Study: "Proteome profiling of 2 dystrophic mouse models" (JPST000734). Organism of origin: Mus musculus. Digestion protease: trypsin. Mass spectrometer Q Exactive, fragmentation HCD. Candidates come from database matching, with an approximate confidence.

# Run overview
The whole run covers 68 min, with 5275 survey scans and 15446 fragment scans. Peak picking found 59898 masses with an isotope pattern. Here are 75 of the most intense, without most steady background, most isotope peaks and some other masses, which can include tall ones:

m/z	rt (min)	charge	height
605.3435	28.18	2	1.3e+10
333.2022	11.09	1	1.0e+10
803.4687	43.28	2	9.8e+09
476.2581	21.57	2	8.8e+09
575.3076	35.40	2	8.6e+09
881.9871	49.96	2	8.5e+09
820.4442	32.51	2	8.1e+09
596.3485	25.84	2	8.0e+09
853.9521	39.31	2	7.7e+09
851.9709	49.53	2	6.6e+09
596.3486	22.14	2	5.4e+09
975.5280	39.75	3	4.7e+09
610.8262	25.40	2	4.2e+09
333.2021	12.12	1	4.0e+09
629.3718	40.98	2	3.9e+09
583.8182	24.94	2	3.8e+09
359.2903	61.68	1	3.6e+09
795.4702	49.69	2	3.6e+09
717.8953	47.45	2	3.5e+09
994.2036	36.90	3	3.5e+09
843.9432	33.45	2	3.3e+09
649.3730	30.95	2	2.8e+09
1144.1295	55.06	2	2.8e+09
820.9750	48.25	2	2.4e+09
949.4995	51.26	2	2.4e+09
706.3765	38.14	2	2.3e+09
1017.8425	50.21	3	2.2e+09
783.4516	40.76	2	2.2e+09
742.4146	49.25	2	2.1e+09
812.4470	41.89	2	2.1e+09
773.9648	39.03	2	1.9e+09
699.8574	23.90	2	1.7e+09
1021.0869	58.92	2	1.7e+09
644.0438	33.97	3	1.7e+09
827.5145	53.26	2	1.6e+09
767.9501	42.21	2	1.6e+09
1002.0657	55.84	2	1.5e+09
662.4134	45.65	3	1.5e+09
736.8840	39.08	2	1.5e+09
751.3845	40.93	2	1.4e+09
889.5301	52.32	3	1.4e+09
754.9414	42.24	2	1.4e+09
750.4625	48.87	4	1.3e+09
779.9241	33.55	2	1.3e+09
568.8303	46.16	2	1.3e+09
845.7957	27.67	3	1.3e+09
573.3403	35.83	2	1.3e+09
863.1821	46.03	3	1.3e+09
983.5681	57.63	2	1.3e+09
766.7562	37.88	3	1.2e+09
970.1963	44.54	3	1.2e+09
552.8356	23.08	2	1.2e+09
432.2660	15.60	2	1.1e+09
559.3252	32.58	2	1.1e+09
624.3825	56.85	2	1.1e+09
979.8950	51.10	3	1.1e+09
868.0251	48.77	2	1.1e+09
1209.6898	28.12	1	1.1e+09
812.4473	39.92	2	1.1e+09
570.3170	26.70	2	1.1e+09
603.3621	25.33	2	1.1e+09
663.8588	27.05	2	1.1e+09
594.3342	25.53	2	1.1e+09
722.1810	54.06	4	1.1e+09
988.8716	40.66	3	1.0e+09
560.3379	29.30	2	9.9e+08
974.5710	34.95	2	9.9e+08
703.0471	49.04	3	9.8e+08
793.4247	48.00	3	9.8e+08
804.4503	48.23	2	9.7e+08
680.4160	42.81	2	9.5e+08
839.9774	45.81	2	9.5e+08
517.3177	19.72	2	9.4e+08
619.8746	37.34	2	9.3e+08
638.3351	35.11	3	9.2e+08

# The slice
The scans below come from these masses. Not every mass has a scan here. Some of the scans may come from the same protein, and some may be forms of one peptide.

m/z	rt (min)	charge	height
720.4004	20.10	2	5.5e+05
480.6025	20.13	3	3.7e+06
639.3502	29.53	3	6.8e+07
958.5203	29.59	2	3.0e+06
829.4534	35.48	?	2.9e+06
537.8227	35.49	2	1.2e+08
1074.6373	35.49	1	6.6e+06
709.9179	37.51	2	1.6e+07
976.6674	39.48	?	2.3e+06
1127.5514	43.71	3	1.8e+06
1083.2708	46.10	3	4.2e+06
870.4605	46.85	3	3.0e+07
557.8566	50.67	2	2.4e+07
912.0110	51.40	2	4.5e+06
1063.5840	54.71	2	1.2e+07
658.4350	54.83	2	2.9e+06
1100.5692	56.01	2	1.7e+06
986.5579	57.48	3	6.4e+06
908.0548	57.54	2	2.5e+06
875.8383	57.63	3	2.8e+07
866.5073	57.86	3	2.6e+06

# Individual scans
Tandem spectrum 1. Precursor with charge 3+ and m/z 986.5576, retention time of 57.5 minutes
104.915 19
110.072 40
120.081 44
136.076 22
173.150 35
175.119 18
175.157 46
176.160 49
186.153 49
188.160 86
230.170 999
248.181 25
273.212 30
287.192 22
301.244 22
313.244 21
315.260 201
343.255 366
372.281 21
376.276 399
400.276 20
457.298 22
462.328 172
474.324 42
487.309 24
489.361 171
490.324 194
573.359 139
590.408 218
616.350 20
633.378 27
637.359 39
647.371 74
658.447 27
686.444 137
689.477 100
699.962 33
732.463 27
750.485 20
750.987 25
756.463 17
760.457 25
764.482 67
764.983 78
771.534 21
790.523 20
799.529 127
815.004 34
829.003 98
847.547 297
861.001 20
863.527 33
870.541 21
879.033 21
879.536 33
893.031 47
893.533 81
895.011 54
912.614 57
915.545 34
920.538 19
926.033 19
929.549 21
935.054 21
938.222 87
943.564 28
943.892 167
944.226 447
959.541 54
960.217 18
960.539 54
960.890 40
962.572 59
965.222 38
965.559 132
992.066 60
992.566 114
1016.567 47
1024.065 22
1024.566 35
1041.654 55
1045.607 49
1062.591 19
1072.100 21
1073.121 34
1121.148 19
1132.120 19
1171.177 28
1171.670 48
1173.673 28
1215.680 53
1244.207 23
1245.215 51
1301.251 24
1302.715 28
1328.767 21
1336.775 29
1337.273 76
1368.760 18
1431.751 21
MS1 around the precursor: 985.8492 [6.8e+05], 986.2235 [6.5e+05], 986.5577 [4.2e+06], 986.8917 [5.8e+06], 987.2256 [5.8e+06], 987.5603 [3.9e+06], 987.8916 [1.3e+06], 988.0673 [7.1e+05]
Peaks accounted for: 120.081 [imm F], 230.170 [whole tag], 287.192 [y3-NH3^2+], 315.260 [a1], 343.255 [b1], 376.276 [y1], 462.328 [a2], 489.361 [y2], 490.324 [b2], 573.359 [b3-CH4SO], 590.408 [y3], 616.350 [int(EK[TMT6plex]E)], 637.359 [b3], 686.444 [b4-CH4SO], 689.477 [y4], 790.523 [y5], 799.529 [b5-CH4SO], 847.547 [y6], 861.001 [b10^2+], 863.527 [b5], 912.614 [b6-CH4SO], 962.572 [y7], 965.222 [parent-CH4SO^3+], 1041.654 [b7-CH4SO], 1045.607 [y8-CH4SO], 1173.673 [y9-CH4SO], 1302.715 [y10-CH4SO], 1431.751 [y11-CH4SO]
Candidate peptides:
#1 [TMT6plex]-LFM[Oxidation]LLLEK[TMT6plex]EEQM[Oxidation]DGTVTLK[TMT6plex] (0.98)
Likely interfering peptide: [TMT6plex]-GIGWIPIGSLDQEK[TMT6plex], charge 2, m/z 986.07; its peaks: 400.276 [b2], 457.298 [b3], 633.378 [y3], 756.463 [b5], 1215.680 [y9], 1328.767 [y10]

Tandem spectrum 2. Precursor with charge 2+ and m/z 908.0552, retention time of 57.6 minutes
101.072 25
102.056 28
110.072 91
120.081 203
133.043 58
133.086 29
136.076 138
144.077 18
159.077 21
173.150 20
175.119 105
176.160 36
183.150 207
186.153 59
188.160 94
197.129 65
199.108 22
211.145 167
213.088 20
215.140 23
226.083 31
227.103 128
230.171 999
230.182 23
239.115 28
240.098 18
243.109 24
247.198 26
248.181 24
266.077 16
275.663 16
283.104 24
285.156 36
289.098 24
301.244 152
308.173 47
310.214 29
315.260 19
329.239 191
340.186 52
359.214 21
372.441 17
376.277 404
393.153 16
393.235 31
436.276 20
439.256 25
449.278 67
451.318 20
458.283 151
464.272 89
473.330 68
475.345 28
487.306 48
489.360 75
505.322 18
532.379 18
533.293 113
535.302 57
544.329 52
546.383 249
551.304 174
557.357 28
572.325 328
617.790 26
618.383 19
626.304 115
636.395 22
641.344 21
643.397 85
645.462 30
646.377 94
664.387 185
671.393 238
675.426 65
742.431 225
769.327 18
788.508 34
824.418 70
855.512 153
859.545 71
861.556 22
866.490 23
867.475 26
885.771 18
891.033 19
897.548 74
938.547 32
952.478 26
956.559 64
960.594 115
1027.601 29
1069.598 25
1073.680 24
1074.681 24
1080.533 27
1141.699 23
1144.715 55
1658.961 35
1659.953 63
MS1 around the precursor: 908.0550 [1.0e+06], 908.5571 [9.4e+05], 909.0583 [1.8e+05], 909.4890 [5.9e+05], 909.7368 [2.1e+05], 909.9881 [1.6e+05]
Peaks accounted for: 102.056 [imm E], 230.171 [whole tag], 285.156 [int(NVA)], 301.244 [a1], 329.239 [b1], 376.277 [y1], 458.283 [b2], 489.360 [y2], 544.329 [a3], 546.383 [y3], 572.325 [b3], 643.397 [a4], 671.393 [b4], 675.426 [y4], 742.431 [b5], 788.508 [y5], 855.512 [b6], 859.545 [y6], 938.547 [b7-H2O], 956.559 [b7], 960.594 [y7], 1027.601 [b8], 1073.680 [y8], 1074.681 [y8 iso1], 1144.715 [y9]
Candidate peptides:
#1 [TMT6plex]-VENVAITALEGLK[TMT6plex] (0.99)

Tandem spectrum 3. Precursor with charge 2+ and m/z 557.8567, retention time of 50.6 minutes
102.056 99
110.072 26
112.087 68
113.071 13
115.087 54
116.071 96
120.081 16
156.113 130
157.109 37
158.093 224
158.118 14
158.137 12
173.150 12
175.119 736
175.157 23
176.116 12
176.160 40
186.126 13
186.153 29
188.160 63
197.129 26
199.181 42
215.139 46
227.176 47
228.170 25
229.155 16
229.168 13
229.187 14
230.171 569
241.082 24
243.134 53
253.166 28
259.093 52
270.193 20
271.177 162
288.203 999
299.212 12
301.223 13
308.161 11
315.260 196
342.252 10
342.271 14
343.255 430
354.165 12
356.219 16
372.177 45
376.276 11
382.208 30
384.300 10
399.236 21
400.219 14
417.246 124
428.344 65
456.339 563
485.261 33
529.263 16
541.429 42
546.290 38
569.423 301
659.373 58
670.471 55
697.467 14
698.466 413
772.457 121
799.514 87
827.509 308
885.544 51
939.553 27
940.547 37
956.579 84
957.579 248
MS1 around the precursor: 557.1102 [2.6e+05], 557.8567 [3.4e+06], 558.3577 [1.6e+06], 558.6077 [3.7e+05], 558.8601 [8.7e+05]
Peaks accounted for: 102.056 [imm E], 112.087 [imm R-NH3], 157.109 [y1-H2O], 158.093 [y1-NH3], 175.119 [y1], 199.181 [int(LI-CO)], 215.139 [int(IE-CO)], 227.176 [int(LI)], 230.171 [whole tag], 241.082 [int(EE-H2O)], 243.134 [int(IE)], 259.093 [int(EE)], 270.193 [y2-H2O], 271.177 [y2-NH3], 288.203 [y2], 315.260 [a1], 343.255 [b1], 354.165 [int(IEE-H2O)], 356.219 [int(LIE)], 372.177 [int(IEE)], 399.236 [y3-H2O], 400.219 [y3-NH3], 417.246 [y3], 428.344 [a2], 456.339 [b2], 485.261 [int(LIEE)], 529.263 [y4-NH3], 541.429 [a3], 546.290 [y4], 569.423 [b3], 659.373 [y5], 670.471 [a4], 698.466 [b4], 772.457 [y6], 799.514 [a5], 827.509 [b5]
Candidate peptides:
#1 [TMT6plex]-LLIEELR (0.50)
#2 [TMT6plex]-LILEELR (0.50)
I/L variants: identical fragment masses.

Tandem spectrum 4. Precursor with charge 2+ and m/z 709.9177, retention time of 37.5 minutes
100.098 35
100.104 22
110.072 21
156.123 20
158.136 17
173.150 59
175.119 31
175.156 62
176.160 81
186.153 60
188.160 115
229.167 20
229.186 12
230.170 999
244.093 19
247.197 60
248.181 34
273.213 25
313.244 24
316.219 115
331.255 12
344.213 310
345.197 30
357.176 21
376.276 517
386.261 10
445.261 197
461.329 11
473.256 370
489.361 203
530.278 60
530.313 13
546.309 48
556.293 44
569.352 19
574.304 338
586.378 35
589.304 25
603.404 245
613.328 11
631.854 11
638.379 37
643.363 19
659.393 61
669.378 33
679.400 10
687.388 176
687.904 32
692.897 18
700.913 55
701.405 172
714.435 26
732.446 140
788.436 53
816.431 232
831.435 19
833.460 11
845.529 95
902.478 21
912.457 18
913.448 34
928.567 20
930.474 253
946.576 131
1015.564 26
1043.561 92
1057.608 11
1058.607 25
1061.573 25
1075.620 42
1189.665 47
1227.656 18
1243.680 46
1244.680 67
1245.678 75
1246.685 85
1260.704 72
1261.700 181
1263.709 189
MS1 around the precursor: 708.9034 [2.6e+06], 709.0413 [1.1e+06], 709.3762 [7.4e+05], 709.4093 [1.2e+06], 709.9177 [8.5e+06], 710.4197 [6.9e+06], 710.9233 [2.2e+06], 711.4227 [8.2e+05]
Peaks accounted for: 230.170 [whole tag], 244.093 [int(EN)], 316.219 [a1], 344.213 [b1], 357.176 [int(LEN)], 376.276 [y1], 445.261 [a2], 473.256 [b2], 489.361 [y2], 546.309 [a3], 556.293 [b3-H2O], 574.304 [b3], 586.378 [y3-NH3], 603.404 [y3], 659.393 [a4], 669.378 [b4-H2O], 687.388 [b4], 700.913 [parent-H2O^2+], 701.405 [parent-NH3^2+], 714.435 [y4-H2O], 732.446 [y4], 788.436 [a5], 816.431 [b5], 845.529 [y5], 902.478 [a6], 912.457 [b6-H2O], 913.448 [b6-NH3], 928.567 [y6-H2O], 930.474 [b6], 946.576 [y6], 1015.564 [a7], 1043.561 [b7], 1057.608 [y7-H2O], 1075.620 [y7]
Candidate peptides:
#1 [TMT6plex]-NETLENLK[TMT6plex] (0.99)

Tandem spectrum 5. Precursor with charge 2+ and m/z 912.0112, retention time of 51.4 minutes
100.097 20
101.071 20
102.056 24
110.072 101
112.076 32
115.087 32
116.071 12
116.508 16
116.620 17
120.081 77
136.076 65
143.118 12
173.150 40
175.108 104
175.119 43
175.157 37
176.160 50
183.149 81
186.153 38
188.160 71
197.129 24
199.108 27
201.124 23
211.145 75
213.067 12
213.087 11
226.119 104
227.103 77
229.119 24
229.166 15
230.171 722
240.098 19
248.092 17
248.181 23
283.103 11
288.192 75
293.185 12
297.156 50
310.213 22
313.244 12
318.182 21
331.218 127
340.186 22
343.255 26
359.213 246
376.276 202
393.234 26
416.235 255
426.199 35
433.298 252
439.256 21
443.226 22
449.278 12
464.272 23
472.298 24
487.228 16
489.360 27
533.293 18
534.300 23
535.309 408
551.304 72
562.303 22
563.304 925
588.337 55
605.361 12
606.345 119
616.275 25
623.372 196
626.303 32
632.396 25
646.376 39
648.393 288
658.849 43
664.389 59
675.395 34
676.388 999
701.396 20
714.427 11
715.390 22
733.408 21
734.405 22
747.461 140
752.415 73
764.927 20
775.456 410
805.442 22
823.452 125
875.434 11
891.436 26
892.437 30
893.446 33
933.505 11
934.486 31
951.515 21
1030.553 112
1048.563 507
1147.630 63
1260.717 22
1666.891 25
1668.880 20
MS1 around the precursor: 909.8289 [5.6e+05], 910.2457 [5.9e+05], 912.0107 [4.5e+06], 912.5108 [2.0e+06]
Peaks accounted for: 101.071 [imm Q], 102.056 [imm E], 120.081 [imm F], 197.129 [int(VP)], 226.119 [int(PQ)], 230.171 [whole tag], 297.156 [int(PQA)], 310.213 [int(LVP)], 318.182 [int(GFL)], 331.218 [a1], 359.213 [b1], 376.276 [y1], 416.235 [b2], 426.199 [int(PQAE)], 433.298 [y2], 535.309 [a3], 563.304 [b3], 605.361 [y3-H2O], 606.345 [y3-NH3], 616.275 [int(PQAEW[Trp->Kynurenin])], 623.372 [y3], 648.393 [a4], 676.388 [b4], 734.405 [y4-H2O], 747.461 [a5], 752.415 [y4], 775.456 [b5], 805.442 [y5-H2O], 823.452 [y5], 933.505 [y6-H2O], 934.486 [y6-NH3], 951.515 [y6], 1030.553 [y7-H2O], 1048.563 [y7], 1147.630 [y8], 1260.717 [y9]
Candidate peptides:
#1 [TMT6plex]-EGFLVPQAEW[Trp->Kynurenin]GK[TMT6plex] (0.90)

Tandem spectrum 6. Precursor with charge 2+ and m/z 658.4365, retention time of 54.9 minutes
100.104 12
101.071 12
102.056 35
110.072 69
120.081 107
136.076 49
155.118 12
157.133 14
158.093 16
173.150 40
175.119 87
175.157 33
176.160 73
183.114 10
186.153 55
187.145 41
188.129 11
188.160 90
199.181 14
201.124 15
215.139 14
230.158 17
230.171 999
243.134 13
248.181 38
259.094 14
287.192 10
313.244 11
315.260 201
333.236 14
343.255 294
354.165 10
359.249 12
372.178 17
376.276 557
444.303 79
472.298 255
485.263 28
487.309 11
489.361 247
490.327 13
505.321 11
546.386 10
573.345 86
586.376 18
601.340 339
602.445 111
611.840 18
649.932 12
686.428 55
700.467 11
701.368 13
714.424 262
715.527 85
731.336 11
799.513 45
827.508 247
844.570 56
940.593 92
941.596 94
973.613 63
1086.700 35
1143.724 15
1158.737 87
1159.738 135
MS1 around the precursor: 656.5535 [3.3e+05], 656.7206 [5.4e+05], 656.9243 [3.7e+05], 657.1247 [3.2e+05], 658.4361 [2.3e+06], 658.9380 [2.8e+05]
Peaks accounted for: 102.056 [imm E], 215.139 [int(EL-CO)], 230.171 [whole tag], 243.134 [int(EL)], 259.094 [int(EE)], 315.260 [a1], 343.255 [b1], 354.165 [int(EEL-H2O)], 359.249 [y1-NH3], 372.178 [int(EEL)], 376.276 [y1], 444.303 [a2], 472.298 [b2], 485.263 [int(EELL)], 487.309 [y6^2+], 489.361 [y2], 573.345 [a3], 601.340 [b3], 602.445 [y3], 686.428 [a4], 714.424 [b4], 715.527 [y4], 799.513 [a5], 827.508 [b5], 844.570 [y5], 940.593 [b6], 941.596 [b6 iso1], 973.613 [y6]
Candidate peptides:
#1 [TMT6plex]-LEELLIK[TMT6plex] (0.25)
#2 [TMT6plex]-LEELLLK[TMT6plex] (0.25)
#3 [TMT6plex]-LEEILIK[TMT6plex] (0.25)
#4 [TMT6plex]-IEEILLK[TMT6plex] (0.25)
I/L variants: identical fragment masses.

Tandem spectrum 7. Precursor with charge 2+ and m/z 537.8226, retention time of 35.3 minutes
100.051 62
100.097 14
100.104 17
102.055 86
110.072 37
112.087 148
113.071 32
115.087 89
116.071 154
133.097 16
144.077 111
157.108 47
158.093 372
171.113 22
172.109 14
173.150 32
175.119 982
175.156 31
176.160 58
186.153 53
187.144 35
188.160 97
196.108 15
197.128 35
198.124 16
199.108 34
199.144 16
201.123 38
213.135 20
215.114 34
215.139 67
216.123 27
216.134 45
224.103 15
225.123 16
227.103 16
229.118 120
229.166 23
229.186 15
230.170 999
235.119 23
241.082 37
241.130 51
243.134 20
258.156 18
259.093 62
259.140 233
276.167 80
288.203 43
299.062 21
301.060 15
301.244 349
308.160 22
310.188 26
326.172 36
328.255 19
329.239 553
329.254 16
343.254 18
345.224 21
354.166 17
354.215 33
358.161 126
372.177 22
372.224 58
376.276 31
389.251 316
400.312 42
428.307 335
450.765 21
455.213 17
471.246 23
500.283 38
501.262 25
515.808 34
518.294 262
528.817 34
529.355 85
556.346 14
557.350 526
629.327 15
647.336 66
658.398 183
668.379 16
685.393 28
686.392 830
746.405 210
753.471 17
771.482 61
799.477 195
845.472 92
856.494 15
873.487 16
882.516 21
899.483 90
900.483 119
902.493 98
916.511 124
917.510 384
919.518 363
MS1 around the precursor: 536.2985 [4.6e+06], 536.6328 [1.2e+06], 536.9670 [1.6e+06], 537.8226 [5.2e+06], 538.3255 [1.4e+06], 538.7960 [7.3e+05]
Peaks accounted for: 102.055 [imm E], 112.087 [imm R-NH3], 157.108 [y1-H2O], 158.093 [y1-NH3], 175.119 [y1], 187.144 [int(LT-CO)], 197.128 [int(LT-H2O)], 201.123 [int(VE-CO)], 215.139 [int(LT)], 225.123 [int(EL-H2O)], 229.118 [int(VE)], 230.170 [whole tag], 241.082 [int(EE-H2O)], 243.134 [int(EL)], 258.156 [y2-H2O], 259.093 [int(EE)], 259.140 [y2-NH3], 276.167 [y2], 301.244 [a1], 329.239 [b1], 354.166 [int(EEL-H2O)], 358.161 [int(VEE)], 372.177 [int(EEL)], 372.224 [y3-NH3], 389.251 [y3], 400.312 [a2], 428.307 [b2], 471.246 [int(VEEL)], 500.283 [y4-H2O], 501.262 [y4-NH3], 518.294 [y4], 528.817 [parent-H2O^2+], 529.355 [a3], 557.350 [b3], 629.327 [y5-H2O], 647.336 [y5], 658.398 [a4], 668.379 [b4-H2O], 686.392 [b4], 746.405 [y6], 771.482 [a5], 799.477 [b5], 882.516 [b6-H2O]
Candidate peptides:
#1 [TMT6plex]-VVEELTR (0.99)

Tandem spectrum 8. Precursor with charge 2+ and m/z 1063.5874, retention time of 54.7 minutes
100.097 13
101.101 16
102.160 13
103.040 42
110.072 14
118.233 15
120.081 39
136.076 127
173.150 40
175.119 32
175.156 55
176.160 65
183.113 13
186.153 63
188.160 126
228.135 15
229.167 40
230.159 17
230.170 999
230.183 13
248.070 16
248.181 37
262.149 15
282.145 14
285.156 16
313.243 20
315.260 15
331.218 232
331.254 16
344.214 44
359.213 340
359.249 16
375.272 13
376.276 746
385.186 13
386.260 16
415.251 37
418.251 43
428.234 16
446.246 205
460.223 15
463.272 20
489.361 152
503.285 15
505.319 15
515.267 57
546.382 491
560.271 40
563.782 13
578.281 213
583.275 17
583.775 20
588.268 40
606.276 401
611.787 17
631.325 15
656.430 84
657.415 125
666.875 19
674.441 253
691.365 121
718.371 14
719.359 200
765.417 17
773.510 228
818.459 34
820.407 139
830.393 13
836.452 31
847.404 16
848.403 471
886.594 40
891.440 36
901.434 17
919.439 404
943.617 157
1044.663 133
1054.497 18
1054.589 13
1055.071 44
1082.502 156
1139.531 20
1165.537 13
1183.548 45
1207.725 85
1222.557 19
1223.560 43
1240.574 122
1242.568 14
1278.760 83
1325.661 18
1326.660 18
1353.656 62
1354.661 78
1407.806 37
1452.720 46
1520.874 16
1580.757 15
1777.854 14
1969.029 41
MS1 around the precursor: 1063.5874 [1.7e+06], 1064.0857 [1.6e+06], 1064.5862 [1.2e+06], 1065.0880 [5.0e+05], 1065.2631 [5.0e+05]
Peaks accounted for: 136.076 [imm Y], 228.135 [int(VQ)], 230.170 [whole tag], 248.070 [int(SC[Carbamidomethyl])], 285.156 [int(VQG)], 331.218 [a1], 359.213 [b1], 359.249 [y1-NH3], 376.276 [y1], 418.251 [a2], 428.234 [b2-H2O], 446.246 [b2], 489.361 [y2], 546.382 [y3], 578.281 [a3], 588.268 [b3-H2O], 606.276 [b3], 656.430 [y4-H2O], 657.415 [y4-NH3], 674.441 [y4], 691.365 [a4], 719.359 [b4], 773.510 [y5], 820.407 [a5], 830.393 [b5-H2O], 848.403 [b5], 886.594 [y6], 891.440 [a6], 901.434 [b6-H2O], 919.439 [b6], 943.617 [y7], 1044.663 [y8], 1055.071 [parent-NH3^2+], 1082.502 [b7], 1165.537 [b8-H2O], 1183.548 [b8], 1207.725 [y9], 1222.557 [b9-H2O], 1240.574 [b9], 1278.760 [y10], 1325.661 [a10], 1326.660 [a10 iso1], 1353.656 [b10], 1354.661 [b10 iso1], 1407.806 [y11], 1452.720 [b11]
Candidate peptides:
#1 [TMT6plex]-ESC[Carbamidomethyl]LEAYTGIVQGLK[TMT6plex] (0.99)

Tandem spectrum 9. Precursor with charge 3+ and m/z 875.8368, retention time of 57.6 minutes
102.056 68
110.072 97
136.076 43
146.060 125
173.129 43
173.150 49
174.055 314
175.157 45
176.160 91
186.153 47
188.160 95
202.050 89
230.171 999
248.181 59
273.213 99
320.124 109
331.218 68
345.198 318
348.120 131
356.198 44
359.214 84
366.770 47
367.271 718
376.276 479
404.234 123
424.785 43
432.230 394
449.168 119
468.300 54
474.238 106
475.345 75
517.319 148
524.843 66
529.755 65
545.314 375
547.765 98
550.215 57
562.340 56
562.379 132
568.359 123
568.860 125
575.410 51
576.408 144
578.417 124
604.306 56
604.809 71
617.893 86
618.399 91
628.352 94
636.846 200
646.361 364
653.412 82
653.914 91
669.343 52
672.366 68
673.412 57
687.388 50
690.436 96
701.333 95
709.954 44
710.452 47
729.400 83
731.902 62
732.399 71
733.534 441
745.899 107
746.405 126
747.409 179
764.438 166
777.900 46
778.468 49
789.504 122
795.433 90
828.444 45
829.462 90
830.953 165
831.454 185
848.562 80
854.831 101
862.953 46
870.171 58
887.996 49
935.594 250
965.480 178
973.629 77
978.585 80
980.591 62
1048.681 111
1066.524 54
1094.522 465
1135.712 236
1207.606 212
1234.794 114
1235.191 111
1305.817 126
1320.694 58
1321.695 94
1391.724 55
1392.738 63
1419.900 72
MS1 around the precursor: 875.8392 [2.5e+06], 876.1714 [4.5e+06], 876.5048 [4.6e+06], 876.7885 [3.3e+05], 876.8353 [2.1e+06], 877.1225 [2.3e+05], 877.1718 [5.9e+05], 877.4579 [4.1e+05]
Peaks accounted for: 102.056 [imm E], 230.171 [whole tag], 320.124 [int(TW[Dioxidation])], 345.198 [b1], 348.120 [int(W[Dioxidation]E)], 367.271 [y2^2+], 376.276 [y1], 404.234 [a2], 424.785 [y3^2+], 432.230 [b2], 449.168 [int(TW[Dioxidation]E)], 468.300 [y4^2+], 517.319 [a3], 524.843 [y5^2+], 545.314 [b3], 550.215 [int(TTW[Dioxidation]E)], 568.359 [y6^2+], 568.860 [y6^2+ iso1], 617.893 [y7^2+], 618.399 [y7^2+ iso1], 628.352 [b4-H2O], 646.361 [b4], 653.412 [y8^2+], 653.914 [y8^2+ iso1], 673.412 [int(LSDK[TMT6plex])], 709.954 [y9^2+], 710.452 [y9^2+ iso1], 729.400 [b5-H2O], 733.534 [y2], 747.409 [b5], 848.562 [y3], 870.171 [parent-NH3^3+], 935.594 [y4], 965.480 [b6], 1048.681 [y5], 1066.524 [a7], 1094.522 [b7], 1135.712 [y6], 1207.606 [b8], 1305.817 [y8], 1320.694 [b9], 1391.724 [b10], 1392.738 [b10 iso1]
Candidate peptides:
#1 [TMT6plex]-DSITTW[Dioxidation]EILAVSLSDK[TMT6plex]K[TMT6plex] (0.90)

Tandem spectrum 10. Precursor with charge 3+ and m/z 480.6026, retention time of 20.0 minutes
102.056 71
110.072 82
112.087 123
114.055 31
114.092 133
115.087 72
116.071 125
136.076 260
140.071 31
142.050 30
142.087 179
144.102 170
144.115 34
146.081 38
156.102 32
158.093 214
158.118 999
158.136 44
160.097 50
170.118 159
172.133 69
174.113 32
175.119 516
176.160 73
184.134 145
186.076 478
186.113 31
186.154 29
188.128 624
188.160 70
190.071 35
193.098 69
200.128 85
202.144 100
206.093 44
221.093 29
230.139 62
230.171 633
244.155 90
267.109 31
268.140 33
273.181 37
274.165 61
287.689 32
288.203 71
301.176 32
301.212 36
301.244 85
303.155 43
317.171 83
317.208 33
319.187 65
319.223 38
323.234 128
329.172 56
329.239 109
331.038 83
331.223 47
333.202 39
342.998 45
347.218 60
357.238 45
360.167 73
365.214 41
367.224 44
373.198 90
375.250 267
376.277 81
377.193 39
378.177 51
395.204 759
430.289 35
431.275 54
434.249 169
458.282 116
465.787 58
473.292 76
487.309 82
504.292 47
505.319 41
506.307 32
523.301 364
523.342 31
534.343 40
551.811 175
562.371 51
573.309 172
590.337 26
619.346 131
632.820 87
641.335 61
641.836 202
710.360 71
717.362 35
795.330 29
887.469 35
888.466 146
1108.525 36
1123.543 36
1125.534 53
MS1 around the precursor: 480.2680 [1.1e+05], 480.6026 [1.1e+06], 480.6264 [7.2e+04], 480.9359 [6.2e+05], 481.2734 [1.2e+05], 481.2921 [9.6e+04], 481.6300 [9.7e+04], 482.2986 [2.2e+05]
Peaks accounted for: 102.056 [imm E], 112.087 [imm R-NH3], 136.076 [imm Y], 158.093 [y1-NH3], 175.119 [y1], 230.171 [whole tag], 301.244 [a1], 329.239 [b1], 377.193 [y3-H2O], 378.177 [y3-NH3], 395.204 [y3], 430.289 [a2], 434.249 [y5^2+], 458.282 [b2], 465.787 [b4^2+], 523.301 [b5^2+], 551.811 [b6^2+], 573.309 [b3], 717.362 [int(EDK[TMT6plex]D)]
Candidate peptides:
#1 [TMT6plex]-VEDK[TMT6plex]DGYR (0.99)

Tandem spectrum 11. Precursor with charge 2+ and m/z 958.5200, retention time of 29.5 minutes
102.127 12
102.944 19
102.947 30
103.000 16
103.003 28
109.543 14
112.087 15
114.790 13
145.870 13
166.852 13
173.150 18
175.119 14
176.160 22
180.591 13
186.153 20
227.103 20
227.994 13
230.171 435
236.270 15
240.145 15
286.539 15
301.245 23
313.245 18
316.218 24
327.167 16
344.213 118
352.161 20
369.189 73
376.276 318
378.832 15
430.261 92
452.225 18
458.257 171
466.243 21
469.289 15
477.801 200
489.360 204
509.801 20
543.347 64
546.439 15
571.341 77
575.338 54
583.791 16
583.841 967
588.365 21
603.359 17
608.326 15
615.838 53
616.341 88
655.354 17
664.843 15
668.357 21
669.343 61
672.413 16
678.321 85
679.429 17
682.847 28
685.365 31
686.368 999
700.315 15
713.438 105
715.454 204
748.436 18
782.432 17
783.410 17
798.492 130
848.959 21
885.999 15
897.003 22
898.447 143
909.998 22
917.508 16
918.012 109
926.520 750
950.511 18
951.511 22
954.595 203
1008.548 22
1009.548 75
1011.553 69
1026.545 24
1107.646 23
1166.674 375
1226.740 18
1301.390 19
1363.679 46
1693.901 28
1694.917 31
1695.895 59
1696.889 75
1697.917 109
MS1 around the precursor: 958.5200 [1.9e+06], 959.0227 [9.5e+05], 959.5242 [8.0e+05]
Peaks accounted for: 112.087 [imm R-NH3], 230.171 [whole tag], 316.218 [a1], 344.213 [b1], 369.189 [int(PDR)], 376.276 [y1], 430.261 [a2], 458.257 [b2], 477.801 [y6-CH4SO^2+], 489.360 [y2], 509.801 [y6^2+], 543.347 [a3], 571.341 [b3], 583.841 [y8-CH4SO^2+], 615.838 [y8^2+], 664.843 [y9-NH3^2+], 668.357 [b4-H2O], 669.343 [b4-NH3], 686.368 [b4], 715.454 [y4], 798.492 [y5-CH4SO], 898.447 [b6], 926.520 [parent-CH4SO^2+], 954.595 [y6-CH4SO], 1166.674 [y8-CH4SO], 1363.679 [b10-CH4SO]
Candidate peptides:
#1 [TMT6plex]-NNLDPDRM[Oxidation]PEIK[TMT6plex] (0.99)

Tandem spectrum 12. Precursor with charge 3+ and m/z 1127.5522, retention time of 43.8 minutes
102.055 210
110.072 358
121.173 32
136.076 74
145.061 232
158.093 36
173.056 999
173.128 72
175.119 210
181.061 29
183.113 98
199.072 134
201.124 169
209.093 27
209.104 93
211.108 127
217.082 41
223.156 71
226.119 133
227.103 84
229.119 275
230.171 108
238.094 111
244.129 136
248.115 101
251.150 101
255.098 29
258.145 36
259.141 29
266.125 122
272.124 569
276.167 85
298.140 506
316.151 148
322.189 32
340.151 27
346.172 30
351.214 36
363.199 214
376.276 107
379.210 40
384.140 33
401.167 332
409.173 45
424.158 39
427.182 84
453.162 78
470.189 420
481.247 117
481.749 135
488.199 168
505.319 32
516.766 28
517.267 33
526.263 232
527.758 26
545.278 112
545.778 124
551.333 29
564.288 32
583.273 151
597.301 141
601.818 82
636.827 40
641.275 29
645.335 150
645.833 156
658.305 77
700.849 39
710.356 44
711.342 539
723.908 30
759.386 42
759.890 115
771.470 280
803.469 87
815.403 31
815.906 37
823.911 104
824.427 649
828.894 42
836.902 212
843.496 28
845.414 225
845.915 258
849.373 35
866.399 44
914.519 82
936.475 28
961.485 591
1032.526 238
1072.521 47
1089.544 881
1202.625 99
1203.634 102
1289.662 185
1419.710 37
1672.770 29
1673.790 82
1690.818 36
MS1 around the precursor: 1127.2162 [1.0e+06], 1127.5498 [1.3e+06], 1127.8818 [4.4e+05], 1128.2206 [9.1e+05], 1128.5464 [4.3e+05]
Peaks accounted for: no assignments
Candidate peptides: no confident match

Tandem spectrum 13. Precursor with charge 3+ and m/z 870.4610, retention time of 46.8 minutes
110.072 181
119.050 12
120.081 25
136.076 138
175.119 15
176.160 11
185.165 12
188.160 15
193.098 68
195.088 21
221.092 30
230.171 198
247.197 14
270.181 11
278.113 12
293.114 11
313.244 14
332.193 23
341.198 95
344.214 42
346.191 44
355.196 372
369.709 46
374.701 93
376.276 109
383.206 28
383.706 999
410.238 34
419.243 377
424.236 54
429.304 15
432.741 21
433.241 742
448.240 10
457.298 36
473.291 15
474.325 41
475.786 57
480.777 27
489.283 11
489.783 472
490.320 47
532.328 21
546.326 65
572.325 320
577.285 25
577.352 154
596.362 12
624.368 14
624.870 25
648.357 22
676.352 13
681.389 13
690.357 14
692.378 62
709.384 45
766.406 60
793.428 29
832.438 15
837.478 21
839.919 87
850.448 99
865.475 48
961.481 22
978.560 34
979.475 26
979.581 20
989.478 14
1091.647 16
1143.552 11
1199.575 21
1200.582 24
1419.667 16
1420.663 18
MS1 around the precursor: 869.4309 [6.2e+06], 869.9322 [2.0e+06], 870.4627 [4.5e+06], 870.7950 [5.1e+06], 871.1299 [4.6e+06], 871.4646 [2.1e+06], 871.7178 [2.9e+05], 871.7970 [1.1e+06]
Peaks accounted for: 110.072 [imm H], 136.076 [imm Y], 193.098 [int(GY-CO)], 195.088 [int(HG)], 221.092 [int(GY)], 230.171 [whole tag], 270.181 [int(GVL)], 278.113 [int(GYG)], 293.114 [int(YE)], 344.214 [b1], 346.191 [b4-H2O^2+], 355.196 [b4^2+], 374.701 [b5-H2O^2+], 376.276 [y1], 383.706 [b5^2+], 424.236 [b6-H2O^2+], 429.304 [a2], 433.241 [b6^2+], 457.298 [b2], 473.291 [y2-NH3], 480.777 [b7-H2O^2+], 489.783 [b7^2+], 490.320 [y2], 546.326 [b8^2+], 572.325 [b3], 577.352 [y3], 624.368 [b10^2+], 681.389 [a4], 692.378 [y4], 709.384 [b4], 766.406 [b5], 793.428 [y5], 832.438 [y6-H2O], 837.478 [a6], 850.448 [y6], 865.475 [b6], 961.481 [y7-H2O], 978.560 [b7], 1091.647 [b8], 1199.575 [y9], 1200.582 [y9 iso1], 1419.667 [y11], 1420.663 [y11 iso1]
Candidate peptides:
#1 [TMT6plex]-NLDHGVLLVGYGYEGTDSNK[TMT6plex] (0.99)

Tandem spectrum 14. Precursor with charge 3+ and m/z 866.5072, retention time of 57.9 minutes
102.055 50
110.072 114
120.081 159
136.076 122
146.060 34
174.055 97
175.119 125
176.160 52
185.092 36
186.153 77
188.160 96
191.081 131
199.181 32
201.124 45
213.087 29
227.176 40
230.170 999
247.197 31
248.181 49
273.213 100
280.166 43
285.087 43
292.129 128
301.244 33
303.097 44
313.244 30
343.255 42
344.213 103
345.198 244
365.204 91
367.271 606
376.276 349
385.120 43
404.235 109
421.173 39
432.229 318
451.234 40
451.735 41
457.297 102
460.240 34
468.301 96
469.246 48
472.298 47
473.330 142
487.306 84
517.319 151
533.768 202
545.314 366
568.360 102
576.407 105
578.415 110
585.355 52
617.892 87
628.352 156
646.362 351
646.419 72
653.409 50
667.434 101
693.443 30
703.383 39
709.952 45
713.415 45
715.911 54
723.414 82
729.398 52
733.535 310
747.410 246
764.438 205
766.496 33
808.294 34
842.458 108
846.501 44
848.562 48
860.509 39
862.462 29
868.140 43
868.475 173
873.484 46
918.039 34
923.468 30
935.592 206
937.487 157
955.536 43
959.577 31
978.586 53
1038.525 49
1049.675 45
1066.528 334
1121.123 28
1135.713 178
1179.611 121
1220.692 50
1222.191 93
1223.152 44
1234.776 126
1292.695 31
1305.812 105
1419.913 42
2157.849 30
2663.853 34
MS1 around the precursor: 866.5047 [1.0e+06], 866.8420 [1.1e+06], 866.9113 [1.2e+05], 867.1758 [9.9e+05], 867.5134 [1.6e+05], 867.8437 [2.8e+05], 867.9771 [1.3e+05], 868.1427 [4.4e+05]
Compared with scan 9, this peptide measures about 27.99 Da lighter. The peaks in common include scan 9's y4, y4^2+, y6, y6^2+, y7^2+, y8, y8^2+ and y9^2+. Moved by the same mass: scan 9's b6 to 937.487, b7 to 1066.528, b8 to 1179.611, b9 to 1292.695.
Peaks accounted for: 102.055 [imm E], 199.181 [int(IL-CO)], 201.124 [int(SI)], 227.176 [int(IL)], 230.170 [whole tag], 292.129 [int(TW[Trp->Kynurenin])], 345.198 [b1], 367.271 [y2^2+], 376.276 [y1], 404.235 [a2], 421.173 [int(TW[Trp->Kynurenin]E)], 432.229 [b2], 468.301 [y4^2+], 517.319 [a3], 545.314 [b3], 568.360 [y6^2+], 617.892 [y7^2+], 628.352 [b4-H2O], 646.362 [b4], 653.409 [y8^2+], 709.952 [y9^2+], 729.398 [b5-H2O], 733.535 [y2], 747.410 [b5], 766.496 [y10^2+], 848.562 [y3], 860.509 [parent-H2O^3+], 935.592 [y4], 937.487 [b6], 1066.528 [b7], 1135.713 [y6], 1179.611 [b8], 1234.776 [y7], 1292.695 [b9], 1305.812 [y8]
Candidate peptides:
#1 [TMT6plex]-DSITTW[Trp->Kynurenin]EILAVSLSDK[TMT6plex]K[TMT6plex] (0.90)

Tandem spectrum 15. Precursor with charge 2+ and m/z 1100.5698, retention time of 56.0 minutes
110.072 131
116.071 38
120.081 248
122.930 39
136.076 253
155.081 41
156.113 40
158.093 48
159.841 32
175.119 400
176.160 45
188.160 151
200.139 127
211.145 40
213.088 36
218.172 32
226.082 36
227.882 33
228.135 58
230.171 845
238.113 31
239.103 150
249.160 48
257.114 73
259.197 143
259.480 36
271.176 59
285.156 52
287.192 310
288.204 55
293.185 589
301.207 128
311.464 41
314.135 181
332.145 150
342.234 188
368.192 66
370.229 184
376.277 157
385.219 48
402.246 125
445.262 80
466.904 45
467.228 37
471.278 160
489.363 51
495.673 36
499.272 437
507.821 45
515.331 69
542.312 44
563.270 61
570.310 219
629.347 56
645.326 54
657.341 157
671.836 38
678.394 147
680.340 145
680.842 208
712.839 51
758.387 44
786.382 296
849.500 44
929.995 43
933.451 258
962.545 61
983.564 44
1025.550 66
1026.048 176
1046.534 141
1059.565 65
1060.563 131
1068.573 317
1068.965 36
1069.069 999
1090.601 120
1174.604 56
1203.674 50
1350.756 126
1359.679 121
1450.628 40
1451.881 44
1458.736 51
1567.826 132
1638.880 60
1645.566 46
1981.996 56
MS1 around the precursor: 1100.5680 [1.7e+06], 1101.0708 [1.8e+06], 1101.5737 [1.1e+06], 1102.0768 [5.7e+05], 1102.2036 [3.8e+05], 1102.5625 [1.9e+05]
Peaks accounted for: 120.081 [imm F], 136.076 [imm Y], 158.093 [y1-NH3], 175.119 [y1], 230.171 [whole tag], 259.197 [a1], 271.176 [y2-NH3], 285.156 [int(NAV)], 287.192 [b1], 288.204 [y2], 370.229 [b2-CH4SO], 385.219 [y3-NH3], 402.246 [y3], 499.272 [b3-CH4SO], 515.331 [y4], 563.270 [b3], 570.310 [b4-CH4SO], 657.341 [b5-CH4SO], 678.394 [y5], 786.382 [b6-CH4SO], 933.451 [b7-CH4SO], 962.545 [y8], 1046.534 [b8-CH4SO], 1068.573 [parent-CH4SO^2+], 1090.601 [y9], 1203.674 [y10], 1350.756 [y11], 1359.679 [b11-CH4SO], 1458.736 [b12-CH4SO]
Candidate peptides:
#1 [TMT6plex]-GM[Oxidation]EASEFLQNAVYINLR (0.99)

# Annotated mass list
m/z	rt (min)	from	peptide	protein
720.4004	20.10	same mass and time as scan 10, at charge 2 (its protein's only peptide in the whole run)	[TMT6plex]-VEDK[TMT6plex]DGYR	C4a (or a close relative) (rests on one peptide)
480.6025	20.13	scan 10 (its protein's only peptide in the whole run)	[TMT6plex]-VEDK[TMT6plex]DGYR	C4a (or a close relative) (rests on one peptide)
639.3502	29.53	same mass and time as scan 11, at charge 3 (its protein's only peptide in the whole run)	[TMT6plex]-NNLDPDRM[Oxidation]PEIK[TMT6plex]	Art3 (rests on one peptide)
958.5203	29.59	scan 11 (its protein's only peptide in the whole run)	[TMT6plex]-NNLDPDRM[Oxidation]PEIK[TMT6plex]	Art3 (rests on one peptide)
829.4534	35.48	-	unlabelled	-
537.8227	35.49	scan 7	[TMT6plex]-VVEELTR	Ddb1 (or a close relative)
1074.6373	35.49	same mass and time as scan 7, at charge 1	[TMT6plex]-VVEELTR	Ddb1 (or a close relative)
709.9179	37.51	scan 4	[TMT6plex]-NETLENLK[TMT6plex]	Plcl2
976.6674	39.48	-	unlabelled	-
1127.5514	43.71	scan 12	unlabelled	-
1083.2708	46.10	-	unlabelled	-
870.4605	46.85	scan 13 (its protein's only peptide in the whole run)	[TMT6plex]-NLDHGVLLVGYGYEGTDSNK[TMT6plex]	Ctsl (rests on one peptide)
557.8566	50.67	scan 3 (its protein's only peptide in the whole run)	[TMT6plex]-LLIEELR (I or L uncertain)	Nagk (or a close relative) (rests on one peptide)
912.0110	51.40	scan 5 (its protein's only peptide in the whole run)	[TMT6plex]-EGFLVPQAEW[Trp->Kynurenin]GK[TMT6plex]	Engase (rests on one peptide)
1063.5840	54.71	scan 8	[TMT6plex]-ESC[Carbamidomethyl]LEAYTGIVQGLK[TMT6plex]	Kpnb1
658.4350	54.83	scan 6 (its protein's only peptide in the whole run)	[TMT6plex]-LEELLIK[TMT6plex] (I or L uncertain)	Supt6h (or a close relative) (rests on one peptide)
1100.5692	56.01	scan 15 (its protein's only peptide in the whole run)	[TMT6plex]-GM[Oxidation]EASEFLQNAVYINLR	Trappc9 (rests on one peptide)
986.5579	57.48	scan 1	[TMT6plex]-LFM[Oxidation]LLLEK[TMT6plex]EEQM[Oxidation]DGTVTLK[TMT6plex]	Ddb1
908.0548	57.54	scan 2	[TMT6plex]-VENVAITALEGLK[TMT6plex]	Ckmt2
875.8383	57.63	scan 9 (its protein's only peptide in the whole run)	[TMT6plex]-DSITTW[Dioxidation]EILAVSLSDK[TMT6plex]K[TMT6plex]	C3 (rests on one peptide)
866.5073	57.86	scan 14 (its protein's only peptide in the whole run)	[TMT6plex]-DSITTW[Trp->Kynurenin]EILAVSLSDK[TMT6plex]K[TMT6plex]	C3 (rests on one peptide)

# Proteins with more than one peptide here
- Scans 1 and 7: 2 peptides of DNA damage-binding protein 1 (Ddb1, Q3U1J4). These scans cover residues 280-298 and 1132-1138 of its 1140 residues. 1 of the peptides could also come from a close relative.